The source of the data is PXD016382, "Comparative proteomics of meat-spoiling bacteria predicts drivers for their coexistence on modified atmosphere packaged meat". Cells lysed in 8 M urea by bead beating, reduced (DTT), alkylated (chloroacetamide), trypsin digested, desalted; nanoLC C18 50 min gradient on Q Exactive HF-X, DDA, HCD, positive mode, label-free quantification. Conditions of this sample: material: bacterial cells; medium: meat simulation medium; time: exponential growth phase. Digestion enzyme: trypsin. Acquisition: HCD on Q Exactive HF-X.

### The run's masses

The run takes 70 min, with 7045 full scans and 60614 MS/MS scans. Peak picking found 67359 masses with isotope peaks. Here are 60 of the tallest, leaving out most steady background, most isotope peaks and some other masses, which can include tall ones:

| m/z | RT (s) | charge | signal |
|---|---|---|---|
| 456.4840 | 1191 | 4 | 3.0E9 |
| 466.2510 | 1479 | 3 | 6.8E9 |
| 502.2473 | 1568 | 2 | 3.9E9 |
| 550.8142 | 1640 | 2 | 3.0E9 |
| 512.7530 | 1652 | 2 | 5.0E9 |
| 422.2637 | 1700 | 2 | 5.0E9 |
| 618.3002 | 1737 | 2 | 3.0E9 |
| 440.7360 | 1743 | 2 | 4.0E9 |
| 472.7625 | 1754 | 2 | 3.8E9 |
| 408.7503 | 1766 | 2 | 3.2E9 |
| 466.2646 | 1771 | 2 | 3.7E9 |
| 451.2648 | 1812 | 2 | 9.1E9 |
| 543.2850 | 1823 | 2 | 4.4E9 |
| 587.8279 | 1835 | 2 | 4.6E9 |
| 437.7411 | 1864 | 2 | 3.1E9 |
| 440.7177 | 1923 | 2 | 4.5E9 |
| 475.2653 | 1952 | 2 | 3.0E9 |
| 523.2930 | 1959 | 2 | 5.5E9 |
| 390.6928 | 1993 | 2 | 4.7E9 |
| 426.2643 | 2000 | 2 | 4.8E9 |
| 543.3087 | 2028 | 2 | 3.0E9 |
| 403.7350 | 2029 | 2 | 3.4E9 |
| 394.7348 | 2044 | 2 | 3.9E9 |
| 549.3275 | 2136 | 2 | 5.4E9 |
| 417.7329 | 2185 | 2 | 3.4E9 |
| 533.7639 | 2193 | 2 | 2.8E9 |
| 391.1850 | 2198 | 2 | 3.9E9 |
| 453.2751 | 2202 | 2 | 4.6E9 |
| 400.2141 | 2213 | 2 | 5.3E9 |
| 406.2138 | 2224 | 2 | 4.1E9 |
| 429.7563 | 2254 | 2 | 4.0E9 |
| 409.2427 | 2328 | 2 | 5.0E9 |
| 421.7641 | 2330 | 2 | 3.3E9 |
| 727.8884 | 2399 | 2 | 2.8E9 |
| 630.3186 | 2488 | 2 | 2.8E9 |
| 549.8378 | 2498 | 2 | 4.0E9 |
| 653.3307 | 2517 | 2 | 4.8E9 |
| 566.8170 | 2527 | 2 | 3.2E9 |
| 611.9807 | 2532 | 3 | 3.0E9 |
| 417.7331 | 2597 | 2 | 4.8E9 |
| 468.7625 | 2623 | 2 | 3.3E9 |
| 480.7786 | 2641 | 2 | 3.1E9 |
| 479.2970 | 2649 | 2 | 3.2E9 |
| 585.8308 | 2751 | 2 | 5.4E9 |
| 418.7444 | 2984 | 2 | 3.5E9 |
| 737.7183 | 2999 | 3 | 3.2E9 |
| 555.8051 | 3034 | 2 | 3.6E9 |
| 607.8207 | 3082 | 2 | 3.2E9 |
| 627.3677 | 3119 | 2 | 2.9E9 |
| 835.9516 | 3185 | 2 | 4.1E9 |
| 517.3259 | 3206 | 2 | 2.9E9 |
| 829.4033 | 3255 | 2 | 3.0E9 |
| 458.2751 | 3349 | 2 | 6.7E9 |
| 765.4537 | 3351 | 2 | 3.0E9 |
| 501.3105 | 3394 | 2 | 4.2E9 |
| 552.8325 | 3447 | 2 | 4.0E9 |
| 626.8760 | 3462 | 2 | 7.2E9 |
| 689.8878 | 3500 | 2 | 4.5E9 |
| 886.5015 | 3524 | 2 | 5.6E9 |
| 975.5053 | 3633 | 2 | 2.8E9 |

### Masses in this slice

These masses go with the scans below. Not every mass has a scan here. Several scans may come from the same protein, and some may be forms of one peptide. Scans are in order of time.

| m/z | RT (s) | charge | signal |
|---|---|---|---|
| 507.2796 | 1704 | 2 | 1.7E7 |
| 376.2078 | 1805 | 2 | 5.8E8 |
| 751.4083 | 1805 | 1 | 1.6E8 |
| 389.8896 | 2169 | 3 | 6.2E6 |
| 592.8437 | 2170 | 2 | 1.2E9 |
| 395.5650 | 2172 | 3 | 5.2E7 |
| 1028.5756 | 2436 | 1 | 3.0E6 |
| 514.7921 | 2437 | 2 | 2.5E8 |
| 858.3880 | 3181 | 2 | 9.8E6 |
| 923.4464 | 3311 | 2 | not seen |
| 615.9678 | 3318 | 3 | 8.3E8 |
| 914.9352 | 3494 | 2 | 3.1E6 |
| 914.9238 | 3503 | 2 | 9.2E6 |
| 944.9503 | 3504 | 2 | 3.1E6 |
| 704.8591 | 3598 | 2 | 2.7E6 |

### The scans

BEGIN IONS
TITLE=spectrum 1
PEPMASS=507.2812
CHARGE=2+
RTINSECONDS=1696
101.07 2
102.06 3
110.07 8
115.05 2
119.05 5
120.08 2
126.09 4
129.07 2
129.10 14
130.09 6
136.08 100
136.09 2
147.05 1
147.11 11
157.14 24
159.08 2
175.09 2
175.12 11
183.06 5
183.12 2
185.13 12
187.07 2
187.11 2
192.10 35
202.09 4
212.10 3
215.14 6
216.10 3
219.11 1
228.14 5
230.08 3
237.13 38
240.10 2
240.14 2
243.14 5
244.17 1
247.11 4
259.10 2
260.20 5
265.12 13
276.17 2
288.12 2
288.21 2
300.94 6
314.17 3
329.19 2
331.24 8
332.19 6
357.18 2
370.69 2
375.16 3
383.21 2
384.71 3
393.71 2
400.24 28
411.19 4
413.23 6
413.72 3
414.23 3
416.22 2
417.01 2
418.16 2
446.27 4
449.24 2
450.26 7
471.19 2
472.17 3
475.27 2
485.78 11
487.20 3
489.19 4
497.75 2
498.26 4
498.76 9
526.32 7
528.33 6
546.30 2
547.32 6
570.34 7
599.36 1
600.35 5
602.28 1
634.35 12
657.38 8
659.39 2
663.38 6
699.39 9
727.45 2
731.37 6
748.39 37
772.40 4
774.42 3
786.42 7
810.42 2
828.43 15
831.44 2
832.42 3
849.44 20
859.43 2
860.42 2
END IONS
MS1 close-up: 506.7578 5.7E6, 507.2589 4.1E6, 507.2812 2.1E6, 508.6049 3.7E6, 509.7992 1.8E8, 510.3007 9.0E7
Marked peaks: [(175.12, "y1"), (400.24, "y3"), (528.33, "y4"), (657.38, "y5"), (329.19, "y5^2+"), (786.42, "y6"), (393.71, "y6^2+"), (450.26, "y7^2+"), (115.05, "b1"), (228.14, "b2"), (357.18, "b3"), (383.21, "y3-NH3"), (384.71, "y6-H2O^2+"), (498.76, "precursor-NH3^2+"), (101.07, "imm(Q)"), (102.06, "imm(E)")]
Rank 1: [Carbamyl]-ALEEKPQR
Certainty: 35%
From: 30S ribosomal protein S1 (rpsA, A0A9Q3SY01), if the peptide is right

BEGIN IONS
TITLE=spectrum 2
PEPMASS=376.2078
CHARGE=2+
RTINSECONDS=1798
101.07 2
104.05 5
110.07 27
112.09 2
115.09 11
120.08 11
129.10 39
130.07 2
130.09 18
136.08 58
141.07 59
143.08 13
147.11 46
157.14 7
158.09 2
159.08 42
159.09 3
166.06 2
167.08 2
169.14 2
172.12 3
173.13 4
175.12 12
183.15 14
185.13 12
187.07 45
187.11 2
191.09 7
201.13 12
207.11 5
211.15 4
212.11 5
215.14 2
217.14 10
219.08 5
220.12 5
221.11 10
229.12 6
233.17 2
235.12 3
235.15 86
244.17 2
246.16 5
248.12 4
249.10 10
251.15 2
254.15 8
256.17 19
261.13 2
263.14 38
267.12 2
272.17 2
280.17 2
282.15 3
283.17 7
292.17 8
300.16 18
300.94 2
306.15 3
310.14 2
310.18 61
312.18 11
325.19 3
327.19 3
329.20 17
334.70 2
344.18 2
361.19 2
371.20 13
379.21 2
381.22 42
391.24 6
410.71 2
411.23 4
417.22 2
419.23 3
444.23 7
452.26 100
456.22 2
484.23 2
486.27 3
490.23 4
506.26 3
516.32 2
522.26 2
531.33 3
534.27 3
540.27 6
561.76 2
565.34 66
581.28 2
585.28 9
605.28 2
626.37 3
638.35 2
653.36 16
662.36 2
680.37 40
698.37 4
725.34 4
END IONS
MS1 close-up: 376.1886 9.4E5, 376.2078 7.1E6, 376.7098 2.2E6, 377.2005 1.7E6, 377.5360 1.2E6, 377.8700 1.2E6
Marked peaks: [(147.11, "y1"), (310.18, "y2"), (381.22, "y3"), (452.26, "y4"), (565.34, "y5"), (283.17, "y5^2+"), (680.37, "y6"), (187.07, "b2"), (300.16, "b3"), (371.20, "b4"), (129.10, "y1-H2O"), (130.09, "y1-NH3"), (292.17, "y2-H2O"), (662.36, "y6-H2O"), (282.15, "b3-H2O"), (159.08, "a2"), (272.17, "a3"), (115.09, "internal AA-CO"), (143.08, "internal AA"), (157.14, "internal IA-CO"), (185.13, "internal IA"), (201.13, "internal DI-CO"), (229.12, "internal DI"), (256.17, "internal IAA"), (306.15, "internal AAY"), (419.23, "internal IAAY"), (136.08, "imm(Y)")]
Rank 1: ADIAAYK
Certainty: 99%
From: 30S ribosomal protein S1 (rpsA, A0A9Q3SY01)

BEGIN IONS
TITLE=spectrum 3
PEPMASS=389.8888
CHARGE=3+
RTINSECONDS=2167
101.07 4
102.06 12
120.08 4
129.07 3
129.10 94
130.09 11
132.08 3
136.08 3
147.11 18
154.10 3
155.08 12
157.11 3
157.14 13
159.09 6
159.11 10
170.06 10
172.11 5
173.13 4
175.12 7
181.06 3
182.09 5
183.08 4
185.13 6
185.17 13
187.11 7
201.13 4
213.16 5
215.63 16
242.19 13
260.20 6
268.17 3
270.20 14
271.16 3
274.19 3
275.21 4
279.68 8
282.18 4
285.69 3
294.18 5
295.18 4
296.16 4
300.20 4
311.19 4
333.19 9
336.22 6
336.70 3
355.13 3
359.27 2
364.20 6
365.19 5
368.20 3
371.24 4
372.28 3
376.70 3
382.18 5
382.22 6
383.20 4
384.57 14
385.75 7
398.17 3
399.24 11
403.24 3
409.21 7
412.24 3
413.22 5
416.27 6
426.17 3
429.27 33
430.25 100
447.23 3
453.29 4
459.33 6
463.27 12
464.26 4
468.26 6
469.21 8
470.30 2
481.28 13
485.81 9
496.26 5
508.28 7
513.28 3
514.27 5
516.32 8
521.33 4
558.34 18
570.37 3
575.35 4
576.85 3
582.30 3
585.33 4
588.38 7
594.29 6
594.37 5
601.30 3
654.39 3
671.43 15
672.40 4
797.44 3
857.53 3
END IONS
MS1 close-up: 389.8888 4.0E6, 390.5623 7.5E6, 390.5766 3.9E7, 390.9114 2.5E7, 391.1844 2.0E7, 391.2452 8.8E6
Marked peaks: [(147.11, "y1"), (260.20, "y2"), (359.27, "y3"), (575.35, "y5"), (672.40, "y6"), (336.70, "y6^2+"), (270.20, "b2"), (399.24, "b3"), (496.26, "b4"), (129.10, "y1-H2O"), (130.09, "y1-NH3"), (242.19, "y2-H2O"), (470.30, "y4-H2O"), (654.39, "y6-H2O"), (376.70, "y7-NH3^2+"), (382.22, "b3-NH3"), (371.24, "a3"), (468.26, "a4"), (102.06, "imm(E)")]
Rank 1: RIEN[Ammonia-loss]PSEVLK
Certainty: 35%
From: 30S ribosomal protein S1 (rpsA, A0A9Q3SY01), if the peptide is right

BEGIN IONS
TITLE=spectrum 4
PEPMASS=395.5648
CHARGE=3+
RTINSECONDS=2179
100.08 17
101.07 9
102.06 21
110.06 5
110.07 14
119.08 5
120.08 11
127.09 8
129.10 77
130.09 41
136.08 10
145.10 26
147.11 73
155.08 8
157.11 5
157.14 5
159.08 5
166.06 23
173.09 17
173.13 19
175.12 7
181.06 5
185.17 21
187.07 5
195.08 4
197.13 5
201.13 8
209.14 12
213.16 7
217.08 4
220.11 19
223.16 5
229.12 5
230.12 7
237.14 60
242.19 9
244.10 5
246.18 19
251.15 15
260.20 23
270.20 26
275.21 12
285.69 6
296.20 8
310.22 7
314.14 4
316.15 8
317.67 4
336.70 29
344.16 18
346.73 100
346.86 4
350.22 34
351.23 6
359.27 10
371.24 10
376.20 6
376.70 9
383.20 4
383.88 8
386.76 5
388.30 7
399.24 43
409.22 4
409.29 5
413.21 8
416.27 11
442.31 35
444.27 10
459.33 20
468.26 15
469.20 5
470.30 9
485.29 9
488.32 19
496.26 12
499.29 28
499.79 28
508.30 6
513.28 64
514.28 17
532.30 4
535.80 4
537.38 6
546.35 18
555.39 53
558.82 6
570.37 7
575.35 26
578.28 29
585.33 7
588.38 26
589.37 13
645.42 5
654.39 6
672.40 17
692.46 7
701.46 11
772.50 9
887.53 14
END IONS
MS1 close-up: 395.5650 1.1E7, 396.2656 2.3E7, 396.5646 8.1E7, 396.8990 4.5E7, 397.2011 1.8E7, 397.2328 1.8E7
Marked peaks: [(147.11, "y1"), (260.20, "y2"), (359.27, "y3"), (488.32, "y4"), (575.35, "y5"), (672.40, "y6"), (336.70, "y6^2+"), (270.20, "b2"), (399.24, "b3"), (513.28, "b4"), (129.10, "y1-H2O"), (130.09, "y1-NH3"), (470.30, "y4-H2O"), (654.39, "y6-H2O"), (127.09, "b2-NH3^2+"), (496.26, "b4-NH3"), (371.24, "a3"), (485.29, "a4"), (314.14, "internal PSE"), (316.15, "internal SEV"), (413.21, "internal PSEV"), (102.06, "imm(E)")]
Rank 1: RIENPSEVLK
Certainty: 99%
From: 30S ribosomal protein S1 (rpsA, A0A9Q3SY01)
Likely interfering peptide: VHLPVVK, charge 2, m/z 396.27; its peaks: b2 237.14, y2 246.18, b3 350.22, y4 442.31, b5 546.35, y5 555.39, b6 645.42, y6 692.46

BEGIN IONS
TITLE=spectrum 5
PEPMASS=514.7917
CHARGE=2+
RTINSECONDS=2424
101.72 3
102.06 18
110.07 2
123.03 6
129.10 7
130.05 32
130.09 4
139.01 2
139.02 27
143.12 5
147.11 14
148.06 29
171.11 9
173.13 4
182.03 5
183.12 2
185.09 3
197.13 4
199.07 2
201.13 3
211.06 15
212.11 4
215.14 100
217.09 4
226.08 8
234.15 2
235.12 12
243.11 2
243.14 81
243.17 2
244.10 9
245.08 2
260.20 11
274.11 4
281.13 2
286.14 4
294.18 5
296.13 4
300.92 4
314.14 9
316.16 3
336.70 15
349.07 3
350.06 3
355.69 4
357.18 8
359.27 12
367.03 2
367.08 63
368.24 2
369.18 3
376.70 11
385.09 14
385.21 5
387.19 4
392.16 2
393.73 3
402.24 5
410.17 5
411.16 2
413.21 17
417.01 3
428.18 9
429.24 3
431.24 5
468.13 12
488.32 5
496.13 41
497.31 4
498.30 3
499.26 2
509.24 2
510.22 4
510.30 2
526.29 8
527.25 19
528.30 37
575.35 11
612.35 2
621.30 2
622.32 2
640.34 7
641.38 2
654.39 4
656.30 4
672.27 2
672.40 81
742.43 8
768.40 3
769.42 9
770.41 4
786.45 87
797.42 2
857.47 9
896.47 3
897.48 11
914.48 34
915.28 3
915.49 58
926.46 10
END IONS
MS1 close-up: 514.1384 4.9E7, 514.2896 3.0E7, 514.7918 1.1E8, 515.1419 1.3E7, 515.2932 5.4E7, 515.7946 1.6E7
Against scan 4, the neutral mass is about 156.10 Da lighter. The peaks in common include that scan's y1, y2, y3, y4, y5, y6 and y6^2+. Shifted by that mass: that scan's b3 to 243.14 (b2 here), b4 to 357.18 (b3 here).
Marked peaks: [(147.11, "y1"), (260.20, "y2"), (359.27, "y3"), (488.32, "y4"), (575.35, "y5"), (672.40, "y6"), (336.70, "y6^2+"), (786.45, "y7"), (393.73, "y7^2+"), (915.49, "y8"), (243.14, "b2"), (357.18, "b3"), (129.10, "y1-H2O"), (130.09, "y1-NH3"), (654.39, "y6-H2O"), (769.42, "y7-NH3"), (385.21, "y7-NH3^2+"), (897.48, "y8-H2O"), (215.14, "a2"), (185.09, "internal PS"), (199.07, "internal SE-H2O"), (212.11, "internal NP"), (217.09, "internal SE"), (226.08, "internal EN-H2O"), (244.10, "internal EN"), (296.13, "internal PSE-H2O"), (314.14, "internal PSE"), (316.16, "internal SEV"), (413.21, "internal PSEV"), (428.18, "internal ENPS"), (429.24, "internal SEVL"), (526.29, "internal PSEVL"), (102.06, "imm(E)")]
Rank 1: IENPSEVLK
Certainty: 99%
From: 30S ribosomal protein S1 (rpsA, A0A9Q3SY01)

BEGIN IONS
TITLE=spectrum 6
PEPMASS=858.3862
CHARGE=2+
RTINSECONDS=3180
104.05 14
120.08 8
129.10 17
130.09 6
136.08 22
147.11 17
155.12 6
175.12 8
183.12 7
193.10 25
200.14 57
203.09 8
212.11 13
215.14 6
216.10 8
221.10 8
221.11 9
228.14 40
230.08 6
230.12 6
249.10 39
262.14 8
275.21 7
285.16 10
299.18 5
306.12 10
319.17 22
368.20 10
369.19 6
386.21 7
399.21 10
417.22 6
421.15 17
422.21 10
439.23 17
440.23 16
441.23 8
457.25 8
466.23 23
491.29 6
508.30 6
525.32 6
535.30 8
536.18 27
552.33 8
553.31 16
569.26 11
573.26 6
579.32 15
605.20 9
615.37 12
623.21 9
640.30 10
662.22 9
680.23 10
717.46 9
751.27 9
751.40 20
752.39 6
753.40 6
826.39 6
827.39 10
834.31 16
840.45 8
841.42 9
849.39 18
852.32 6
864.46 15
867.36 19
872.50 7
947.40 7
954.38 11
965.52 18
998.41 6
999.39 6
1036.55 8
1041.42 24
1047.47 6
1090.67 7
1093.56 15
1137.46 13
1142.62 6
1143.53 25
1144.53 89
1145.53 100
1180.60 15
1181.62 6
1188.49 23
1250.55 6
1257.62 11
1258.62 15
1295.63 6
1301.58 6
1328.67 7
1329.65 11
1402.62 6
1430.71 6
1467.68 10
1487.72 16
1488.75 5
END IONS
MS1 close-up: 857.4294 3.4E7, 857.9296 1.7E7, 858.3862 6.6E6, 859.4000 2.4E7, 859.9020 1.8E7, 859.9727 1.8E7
Marked peaks: [(147.11, "y1"), (262.14, "y2"), (319.17, "y3"), (466.23, "y4"), (579.32, "y5"), (864.46, "y8"), (965.52, "y9"), (1036.55, "y10"), (1093.56, "y11"), (1180.60, "y12"), (1295.63, "y13"), (1467.68, "y15"), (249.10, "b2"), (306.12, "b3"), (421.15, "b4"), (536.18, "b5"), (623.21, "b6"), (680.23, "b7"), (751.27, "b8"), (852.32, "b9"), (1137.46, "b12"), (1250.55, "b13"), (129.10, "y1-H2O"), (130.09, "y1-NH3"), (605.20, "b6-H2O"), (662.22, "b7-H2O"), (834.31, "b9-H2O"), (947.40, "b10-H2O"), (221.11, "a2"), (849.39, "precursor-H2O^2+"), (212.11, "internal GAT-H2O"), (216.10, "internal SGA"), (230.12, "internal GAT"), (120.08, "imm(F)")]
Rank 1: [Gln->pyro-Glu]-QHGDDSGATLGDIFGDK
Certainty: 90%
From: 30S ribosomal protein S1 (rpsA, A0A9Q3SY01)
Likely interfering peptide: NLGTALPGYWAGSYDK, charge 2, m/z 856.93; its peaks: b2 228.14, b3 285.16, b4 386.21, b5 457.25, y5 569.26, y6 640.30, y7 826.39, y10 1143.53

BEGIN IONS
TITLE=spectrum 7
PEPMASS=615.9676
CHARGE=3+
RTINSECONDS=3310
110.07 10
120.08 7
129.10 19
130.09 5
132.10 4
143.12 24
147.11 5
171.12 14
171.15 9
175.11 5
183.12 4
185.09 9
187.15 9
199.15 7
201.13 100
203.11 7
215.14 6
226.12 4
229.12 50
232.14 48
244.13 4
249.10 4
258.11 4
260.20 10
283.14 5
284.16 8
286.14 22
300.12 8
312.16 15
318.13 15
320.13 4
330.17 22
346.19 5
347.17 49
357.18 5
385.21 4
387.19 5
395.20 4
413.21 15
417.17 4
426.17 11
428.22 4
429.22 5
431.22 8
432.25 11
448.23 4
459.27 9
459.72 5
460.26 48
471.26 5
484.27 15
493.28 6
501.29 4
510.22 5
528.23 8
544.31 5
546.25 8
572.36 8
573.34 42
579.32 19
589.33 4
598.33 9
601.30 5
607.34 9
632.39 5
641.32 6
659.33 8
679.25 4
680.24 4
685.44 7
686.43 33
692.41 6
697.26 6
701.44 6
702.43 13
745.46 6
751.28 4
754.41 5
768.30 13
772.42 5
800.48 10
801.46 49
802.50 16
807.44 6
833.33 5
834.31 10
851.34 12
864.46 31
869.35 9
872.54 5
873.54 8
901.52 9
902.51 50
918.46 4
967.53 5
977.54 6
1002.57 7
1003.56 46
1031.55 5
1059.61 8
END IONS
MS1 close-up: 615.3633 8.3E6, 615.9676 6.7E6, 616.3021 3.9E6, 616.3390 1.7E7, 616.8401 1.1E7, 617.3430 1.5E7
Marked peaks: [(132.10, "y1"), (260.20, "y2"), (432.25, "y4"), (579.32, "y5"), (692.41, "y6"), (807.44, "y7"), (864.46, "y8"), (977.54, "y9"), (697.26, "b7"), (768.30, "b8"), (869.35, "b9"), (249.10, "b2-NH3"), (679.25, "b7-H2O"), (680.24, "b7-NH3"), (751.28, "b8-NH3"), (851.34, "b9-H2O"), (426.17, "b9-H2O^2+"), (110.07, "imm(H)"), (120.08, "imm(F)")]
Rank 1: QHGDDSGATLGDIFGDKL
Certainty: 90%
From: 30S ribosomal protein S1 (rpsA, A0A9Q3SY01)
Likely interfering peptide: DLTTDLLINGR, charge 2, m/z 615.84; its peaks: b2 229.12, y2 232.14, b3 330.17, y3 346.19, b4 431.22, y4 459.27, b5 546.25, y5 572.36, b6 659.33, y6 685.44, b7 772.42, y8 901.52, y9 1002.57

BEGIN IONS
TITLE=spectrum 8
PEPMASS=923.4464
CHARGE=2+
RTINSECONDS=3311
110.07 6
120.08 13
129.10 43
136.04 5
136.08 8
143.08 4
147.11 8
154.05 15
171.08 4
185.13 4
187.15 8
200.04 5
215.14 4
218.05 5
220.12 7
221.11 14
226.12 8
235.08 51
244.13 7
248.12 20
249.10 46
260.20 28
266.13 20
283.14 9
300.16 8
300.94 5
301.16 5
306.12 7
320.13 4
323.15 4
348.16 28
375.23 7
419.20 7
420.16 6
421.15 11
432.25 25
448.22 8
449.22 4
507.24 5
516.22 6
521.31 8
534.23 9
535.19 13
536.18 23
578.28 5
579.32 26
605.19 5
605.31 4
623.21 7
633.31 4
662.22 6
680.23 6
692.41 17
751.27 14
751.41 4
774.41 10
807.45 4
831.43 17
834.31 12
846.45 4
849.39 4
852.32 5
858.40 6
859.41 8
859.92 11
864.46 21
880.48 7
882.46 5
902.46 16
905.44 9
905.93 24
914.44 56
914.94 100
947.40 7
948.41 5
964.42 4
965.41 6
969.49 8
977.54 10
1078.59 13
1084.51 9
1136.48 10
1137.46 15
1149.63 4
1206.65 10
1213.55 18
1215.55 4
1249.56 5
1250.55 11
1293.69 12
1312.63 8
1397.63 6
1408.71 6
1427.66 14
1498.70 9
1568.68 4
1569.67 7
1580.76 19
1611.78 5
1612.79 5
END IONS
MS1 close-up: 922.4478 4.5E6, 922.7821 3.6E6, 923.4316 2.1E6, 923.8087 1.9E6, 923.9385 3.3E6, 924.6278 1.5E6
The same neutral mass as scan 7, in a different charge state and at about the same time. Shared peaks include that scan's y2, y4, y5, y6, y8 and y9.
Marked peaks: [(260.20, "y2"), (375.23, "y3"), (432.25, "y4"), (579.32, "y5"), (692.41, "y6"), (864.46, "y8"), (977.54, "y9"), (1078.59, "y10"), (1149.63, "y11"), (1206.65, "y12"), (1293.69, "y13"), (1408.71, "y14"), (1580.76, "y16"), (859.41, "y17^2+"), (266.13, "b2"), (323.15, "b3"), (846.45, "y8-H2O"), (248.12, "b2-H2O"), (249.10, "b2-NH3"), (306.12, "b3-NH3"), (420.16, "b4-H2O"), (421.15, "b4-NH3"), (535.19, "b5-H2O"), (536.18, "b5-NH3"), (623.21, "b6-NH3"), (680.23, "b7-NH3"), (751.27, "b8-NH3"), (852.32, "b9-NH3"), (964.42, "b10-H2O"), (965.41, "b10-NH3"), (1136.48, "b12-H2O"), (1137.46, "b12-NH3"), (1249.56, "b13-H2O"), (1250.55, "b13-NH3"), (1397.63, "b14-NH3"), (1568.68, "b16-H2O"), (1569.67, "b16-NH3"), (849.39, "b17-NH3^2+"), (914.44, "precursor-H2O^2+"), (914.94, "precursor-NH3^2+"), (187.15, "internal TL-CO"), (215.14, "internal TL"), (244.13, "internal DK"), (301.16, "internal GDK"), (320.13, "internal FGD"), (448.22, "internal FGDK"), (110.07, "imm(H)"), (120.08, "imm(F)"), (859.92, "y17^2+ iso1")]
Rank 1: QHGDDSGATLGDIFGDKL
Certainty: 99%
From: 30S ribosomal protein S1 (rpsA, A0A9Q3SY01)

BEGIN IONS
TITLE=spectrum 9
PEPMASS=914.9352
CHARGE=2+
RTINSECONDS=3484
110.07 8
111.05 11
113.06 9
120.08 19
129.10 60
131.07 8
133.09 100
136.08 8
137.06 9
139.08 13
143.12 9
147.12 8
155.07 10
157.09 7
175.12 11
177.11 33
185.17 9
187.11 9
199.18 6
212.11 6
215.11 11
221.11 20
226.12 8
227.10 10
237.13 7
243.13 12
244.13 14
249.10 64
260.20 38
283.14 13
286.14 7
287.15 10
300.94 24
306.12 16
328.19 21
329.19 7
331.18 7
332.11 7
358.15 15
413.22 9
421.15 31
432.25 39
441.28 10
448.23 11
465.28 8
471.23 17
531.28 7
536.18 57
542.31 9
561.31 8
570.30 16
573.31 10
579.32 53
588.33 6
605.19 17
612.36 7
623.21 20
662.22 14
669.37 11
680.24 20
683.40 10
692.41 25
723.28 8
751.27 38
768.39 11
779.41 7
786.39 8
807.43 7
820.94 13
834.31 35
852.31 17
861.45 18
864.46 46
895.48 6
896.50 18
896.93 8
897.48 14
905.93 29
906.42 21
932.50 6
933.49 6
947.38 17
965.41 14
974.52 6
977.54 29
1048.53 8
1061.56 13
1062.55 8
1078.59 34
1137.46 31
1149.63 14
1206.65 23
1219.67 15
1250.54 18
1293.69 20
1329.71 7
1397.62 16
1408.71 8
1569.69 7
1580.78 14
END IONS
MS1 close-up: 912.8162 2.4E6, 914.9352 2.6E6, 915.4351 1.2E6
Against scan 8, the neutral mass is about 17.02 Da lighter. The peaks in common include that scan's y6, y8, y9, y10, y11, y12, y13 and y14. Shifted by that mass: that scan's b2 to 249.10, b3 to 306.12.
Marked peaks: [(260.20, "y2"), (432.25, "y4"), (579.32, "y5"), (692.41, "y6"), (807.43, "y7"), (864.46, "y8"), (977.54, "y9"), (1078.59, "y10"), (1149.63, "y11"), (1206.65, "y12"), (1293.69, "y13"), (1408.71, "y14"), (249.10, "b2"), (306.12, "b3"), (421.15, "b4"), (536.18, "b5"), (623.21, "b6"), (680.24, "b7"), (751.27, "b8"), (965.41, "b10"), (1137.46, "b12"), (1250.54, "b13"), (1397.62, "b14"), (561.31, "y5-H2O"), (1061.56, "y10-NH3"), (531.28, "y10-NH3^2+"), (662.22, "b7-H2O"), (834.31, "b9-H2O"), (221.11, "a2"), (905.93, "precursor-H2O^2+"), (906.42, "precursor-NH3^2+"), (244.13, "internal DK"), (286.14, "internal LGD"), (448.23, "internal FGDK"), (110.07, "imm(H)"), (120.08, "imm(F)")]
Rank 1: [Gln->pyro-Glu]-QHGDDSGATLGDIFGDKL
Certainty: 99%
From: 30S ribosomal protein S1 (rpsA, A0A9Q3SY01)

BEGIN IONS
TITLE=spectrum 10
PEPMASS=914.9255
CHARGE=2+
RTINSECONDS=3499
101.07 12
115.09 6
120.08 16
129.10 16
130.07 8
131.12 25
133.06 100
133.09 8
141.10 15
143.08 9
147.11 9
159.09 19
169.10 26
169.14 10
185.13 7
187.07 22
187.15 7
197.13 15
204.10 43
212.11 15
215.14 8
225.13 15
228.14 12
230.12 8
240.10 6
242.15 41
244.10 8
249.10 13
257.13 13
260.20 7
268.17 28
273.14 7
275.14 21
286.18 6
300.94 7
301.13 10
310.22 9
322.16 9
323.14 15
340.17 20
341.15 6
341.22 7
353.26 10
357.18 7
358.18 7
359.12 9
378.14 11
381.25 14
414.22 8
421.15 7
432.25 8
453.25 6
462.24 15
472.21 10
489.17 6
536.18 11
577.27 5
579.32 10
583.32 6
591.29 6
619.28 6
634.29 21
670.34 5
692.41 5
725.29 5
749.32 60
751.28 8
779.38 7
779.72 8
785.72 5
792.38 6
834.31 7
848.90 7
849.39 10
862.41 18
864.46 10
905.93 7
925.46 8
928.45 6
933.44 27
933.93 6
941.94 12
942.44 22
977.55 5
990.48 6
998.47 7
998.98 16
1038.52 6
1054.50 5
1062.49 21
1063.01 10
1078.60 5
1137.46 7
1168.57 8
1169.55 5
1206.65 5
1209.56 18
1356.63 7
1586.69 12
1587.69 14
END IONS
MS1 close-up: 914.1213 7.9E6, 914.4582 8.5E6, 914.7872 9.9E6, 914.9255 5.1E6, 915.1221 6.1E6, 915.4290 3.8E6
Same precursor as scan 9 and at about the same time. Shared peaks include that scan's y2, y4, y5, y6, y8, y9, y10 and y12.
Marked peaks: [(260.20, "y2"), (432.25, "y4"), (579.32, "y5"), (692.41, "y6"), (864.46, "y8"), (977.55, "y9"), (1078.60, "y10"), (1206.65, "y12"), (249.10, "b2"), (421.15, "b4"), (536.18, "b5"), (751.28, "b8"), (1137.46, "b12"), (849.39, "b17^2+"), (834.31, "b9-H2O"), (905.93, "precursor-H2O^2+"), (101.07, "imm(Q)"), (120.08, "imm(F)")]
Rank 1: [Gln->pyro-Glu]-QHGDDSGATLGDIFGDKL
Certainty: 90%
From: 30S ribosomal protein S1 (rpsA, A0A9Q3SY01)

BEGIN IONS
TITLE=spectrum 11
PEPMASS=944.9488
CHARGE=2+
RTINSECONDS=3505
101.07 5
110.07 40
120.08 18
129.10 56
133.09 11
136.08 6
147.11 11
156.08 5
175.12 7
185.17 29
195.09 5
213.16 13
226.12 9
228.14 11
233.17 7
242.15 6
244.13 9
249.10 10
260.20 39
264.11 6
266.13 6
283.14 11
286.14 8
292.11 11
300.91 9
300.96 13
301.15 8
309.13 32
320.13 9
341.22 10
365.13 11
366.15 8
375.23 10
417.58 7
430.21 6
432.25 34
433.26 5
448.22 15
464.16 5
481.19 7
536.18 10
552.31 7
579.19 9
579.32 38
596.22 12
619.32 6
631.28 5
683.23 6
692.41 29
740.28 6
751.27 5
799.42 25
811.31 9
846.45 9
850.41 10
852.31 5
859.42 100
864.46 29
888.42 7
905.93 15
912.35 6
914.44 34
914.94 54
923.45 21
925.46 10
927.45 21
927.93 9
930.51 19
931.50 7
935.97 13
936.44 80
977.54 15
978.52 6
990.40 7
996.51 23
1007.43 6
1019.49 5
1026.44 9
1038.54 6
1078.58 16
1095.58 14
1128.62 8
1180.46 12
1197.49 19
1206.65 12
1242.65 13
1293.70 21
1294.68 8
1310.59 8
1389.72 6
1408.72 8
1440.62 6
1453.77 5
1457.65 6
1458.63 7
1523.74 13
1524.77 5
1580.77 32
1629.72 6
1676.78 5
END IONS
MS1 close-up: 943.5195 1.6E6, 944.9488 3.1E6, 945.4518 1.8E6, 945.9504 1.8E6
Compared with scan 7, this peptide measures about 43.00 Da heavier. Shared peaks include that scan's y2, y4, y5, y6, y8 and y9. Moved by the same mass: that scan's b7 to 740.28, b8 to 811.31, b9 to 912.35.
Marked peaks: [(260.20, "y2"), (375.23, "y3"), (432.25, "y4"), (579.32, "y5"), (692.41, "y6"), (864.46, "y8"), (977.54, "y9"), (1078.58, "y10"), (1206.65, "y12"), (1408.72, "y14"), (1523.74, "y15"), (1580.77, "y16"), (859.42, "y17^2+"), (309.13, "b2"), (481.19, "b4"), (596.22, "b5"), (740.28, "b7"), (811.31, "b8"), (912.35, "b9"), (1197.49, "b12"), (1310.59, "b13"), (1457.65, "b14"), (846.45, "y8-H2O"), (850.41, "y17-H2O^2+"), (292.11, "b2-NH3"), (464.16, "b4-NH3"), (579.19, "b5-NH3"), (1007.43, "b10-H2O"), (1180.46, "b12-NH3"), (1440.62, "b14-NH3"), (936.44, "precursor-NH3^2+"), (195.09, "internal HG"), (244.13, "internal DK"), (286.14, "internal LGD"), (301.15, "internal GDK"), (320.13, "internal FGD"), (448.22, "internal FGDK"), (101.07, "imm(Q)"), (110.07, "imm(H)"), (120.08, "imm(F)")]
Rank 1: [Carbamyl]-QHGDDSGATLGDIFGDKL
Certainty: 50%
From: 30S ribosomal protein S1 (rpsA, A0A9Q3SY01), if the peptide is right

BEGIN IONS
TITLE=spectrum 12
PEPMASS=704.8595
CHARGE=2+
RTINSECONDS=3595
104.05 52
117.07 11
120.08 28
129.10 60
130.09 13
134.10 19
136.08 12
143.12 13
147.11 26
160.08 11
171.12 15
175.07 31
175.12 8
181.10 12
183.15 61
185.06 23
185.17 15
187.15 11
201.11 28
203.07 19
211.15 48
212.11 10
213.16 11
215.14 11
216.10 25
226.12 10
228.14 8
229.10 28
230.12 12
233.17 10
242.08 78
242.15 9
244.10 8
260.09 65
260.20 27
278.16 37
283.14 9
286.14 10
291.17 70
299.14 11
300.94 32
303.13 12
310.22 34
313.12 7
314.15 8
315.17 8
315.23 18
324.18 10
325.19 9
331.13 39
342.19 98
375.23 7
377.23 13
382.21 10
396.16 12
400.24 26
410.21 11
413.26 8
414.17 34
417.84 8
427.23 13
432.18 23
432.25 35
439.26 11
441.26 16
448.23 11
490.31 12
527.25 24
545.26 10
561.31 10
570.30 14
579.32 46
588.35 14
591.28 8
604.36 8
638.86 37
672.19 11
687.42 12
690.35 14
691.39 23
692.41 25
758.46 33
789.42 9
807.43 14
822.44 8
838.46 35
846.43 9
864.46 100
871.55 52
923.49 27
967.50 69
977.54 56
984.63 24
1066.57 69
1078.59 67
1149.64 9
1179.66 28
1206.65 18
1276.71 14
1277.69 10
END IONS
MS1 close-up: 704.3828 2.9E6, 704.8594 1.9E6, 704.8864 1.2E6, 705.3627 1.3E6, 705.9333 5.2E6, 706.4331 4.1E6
Relative to scan 8, the neutral mass is about 437.17 Da lighter. Recurring here: that scan's y4, y5, y6, y8, y9, y10, y11 and y12.
Marked peaks: [(260.20, "y2"), (375.23, "y3"), (432.25, "y4"), (579.32, "y5"), (692.41, "y6"), (807.43, "y7"), (864.46, "y8"), (977.54, "y9"), (1078.59, "y10"), (1149.64, "y11"), (1206.65, "y12"), (203.07, "b2"), (260.09, "b3"), (331.13, "b4"), (432.18, "b5"), (545.26, "b6"), (561.31, "y5-H2O"), (789.42, "y7-H2O"), (185.06, "b2-H2O"), (242.08, "b3-H2O"), (313.12, "b4-H2O"), (414.17, "b5-H2O"), (527.25, "b6-H2O"), (175.07, "a2"), (303.13, "a4"), (212.11, "internal GAT-H2O"), (216.10, "internal SGA"), (230.12, "internal GAT"), (286.14, "internal LGD"), (448.23, "internal FGDK"), (120.08, "imm(F)")]
Rank 1: DSGATLGDIFGDKL
Certainty: 99%
From: 30S ribosomal protein S1 (rpsA, A0A9Q3SY01)

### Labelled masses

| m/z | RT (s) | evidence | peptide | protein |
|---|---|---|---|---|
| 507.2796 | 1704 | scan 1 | [Carbamyl]-ALEEKPQR (only a guess) | rpsA, if the peptide is right |
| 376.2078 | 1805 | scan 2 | ADIAAYK | rpsA |
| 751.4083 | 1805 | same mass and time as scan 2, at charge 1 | ADIAAYK | rpsA |
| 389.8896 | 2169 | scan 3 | RIEN[Ammonia-loss]PSEVLK (only a guess) | rpsA, if the peptide is right |
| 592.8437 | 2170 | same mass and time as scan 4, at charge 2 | RIENPSEVLK | rpsA |
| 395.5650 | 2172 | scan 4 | RIENPSEVLK | rpsA |
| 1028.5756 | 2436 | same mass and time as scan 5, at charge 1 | IENPSEVLK | rpsA |
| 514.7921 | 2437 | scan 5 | IENPSEVLK | rpsA |
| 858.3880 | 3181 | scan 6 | [Gln->pyro-Glu]-QHGDDSGATLGDIFGDK | rpsA |
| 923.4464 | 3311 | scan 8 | QHGDDSGATLGDIFGDKL | rpsA |
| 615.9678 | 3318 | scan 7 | QHGDDSGATLGDIFGDKL | rpsA |
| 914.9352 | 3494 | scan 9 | [Gln->pyro-Glu]-QHGDDSGATLGDIFGDKL | rpsA |
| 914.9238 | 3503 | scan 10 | [Gln->pyro-Glu]-QHGDDSGATLGDIFGDKL | rpsA |
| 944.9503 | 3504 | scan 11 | [Carbamyl]-QHGDDSGATLGDIFGDKL (uncertain) | rpsA, if the peptide is right |
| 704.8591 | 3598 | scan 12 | DSGATLGDIFGDKL | rpsA |

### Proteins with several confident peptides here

- Scans 2, 4, 5, 6, 7, 8, 9, 10 and 12: 6 peptides of 30S ribosomal protein S1 (rpsA, A0A9Q3SY01). These scans cover residues 319-328 and 373-397 of its 397 residues. Scans 1, 3 and 11 may belong here too.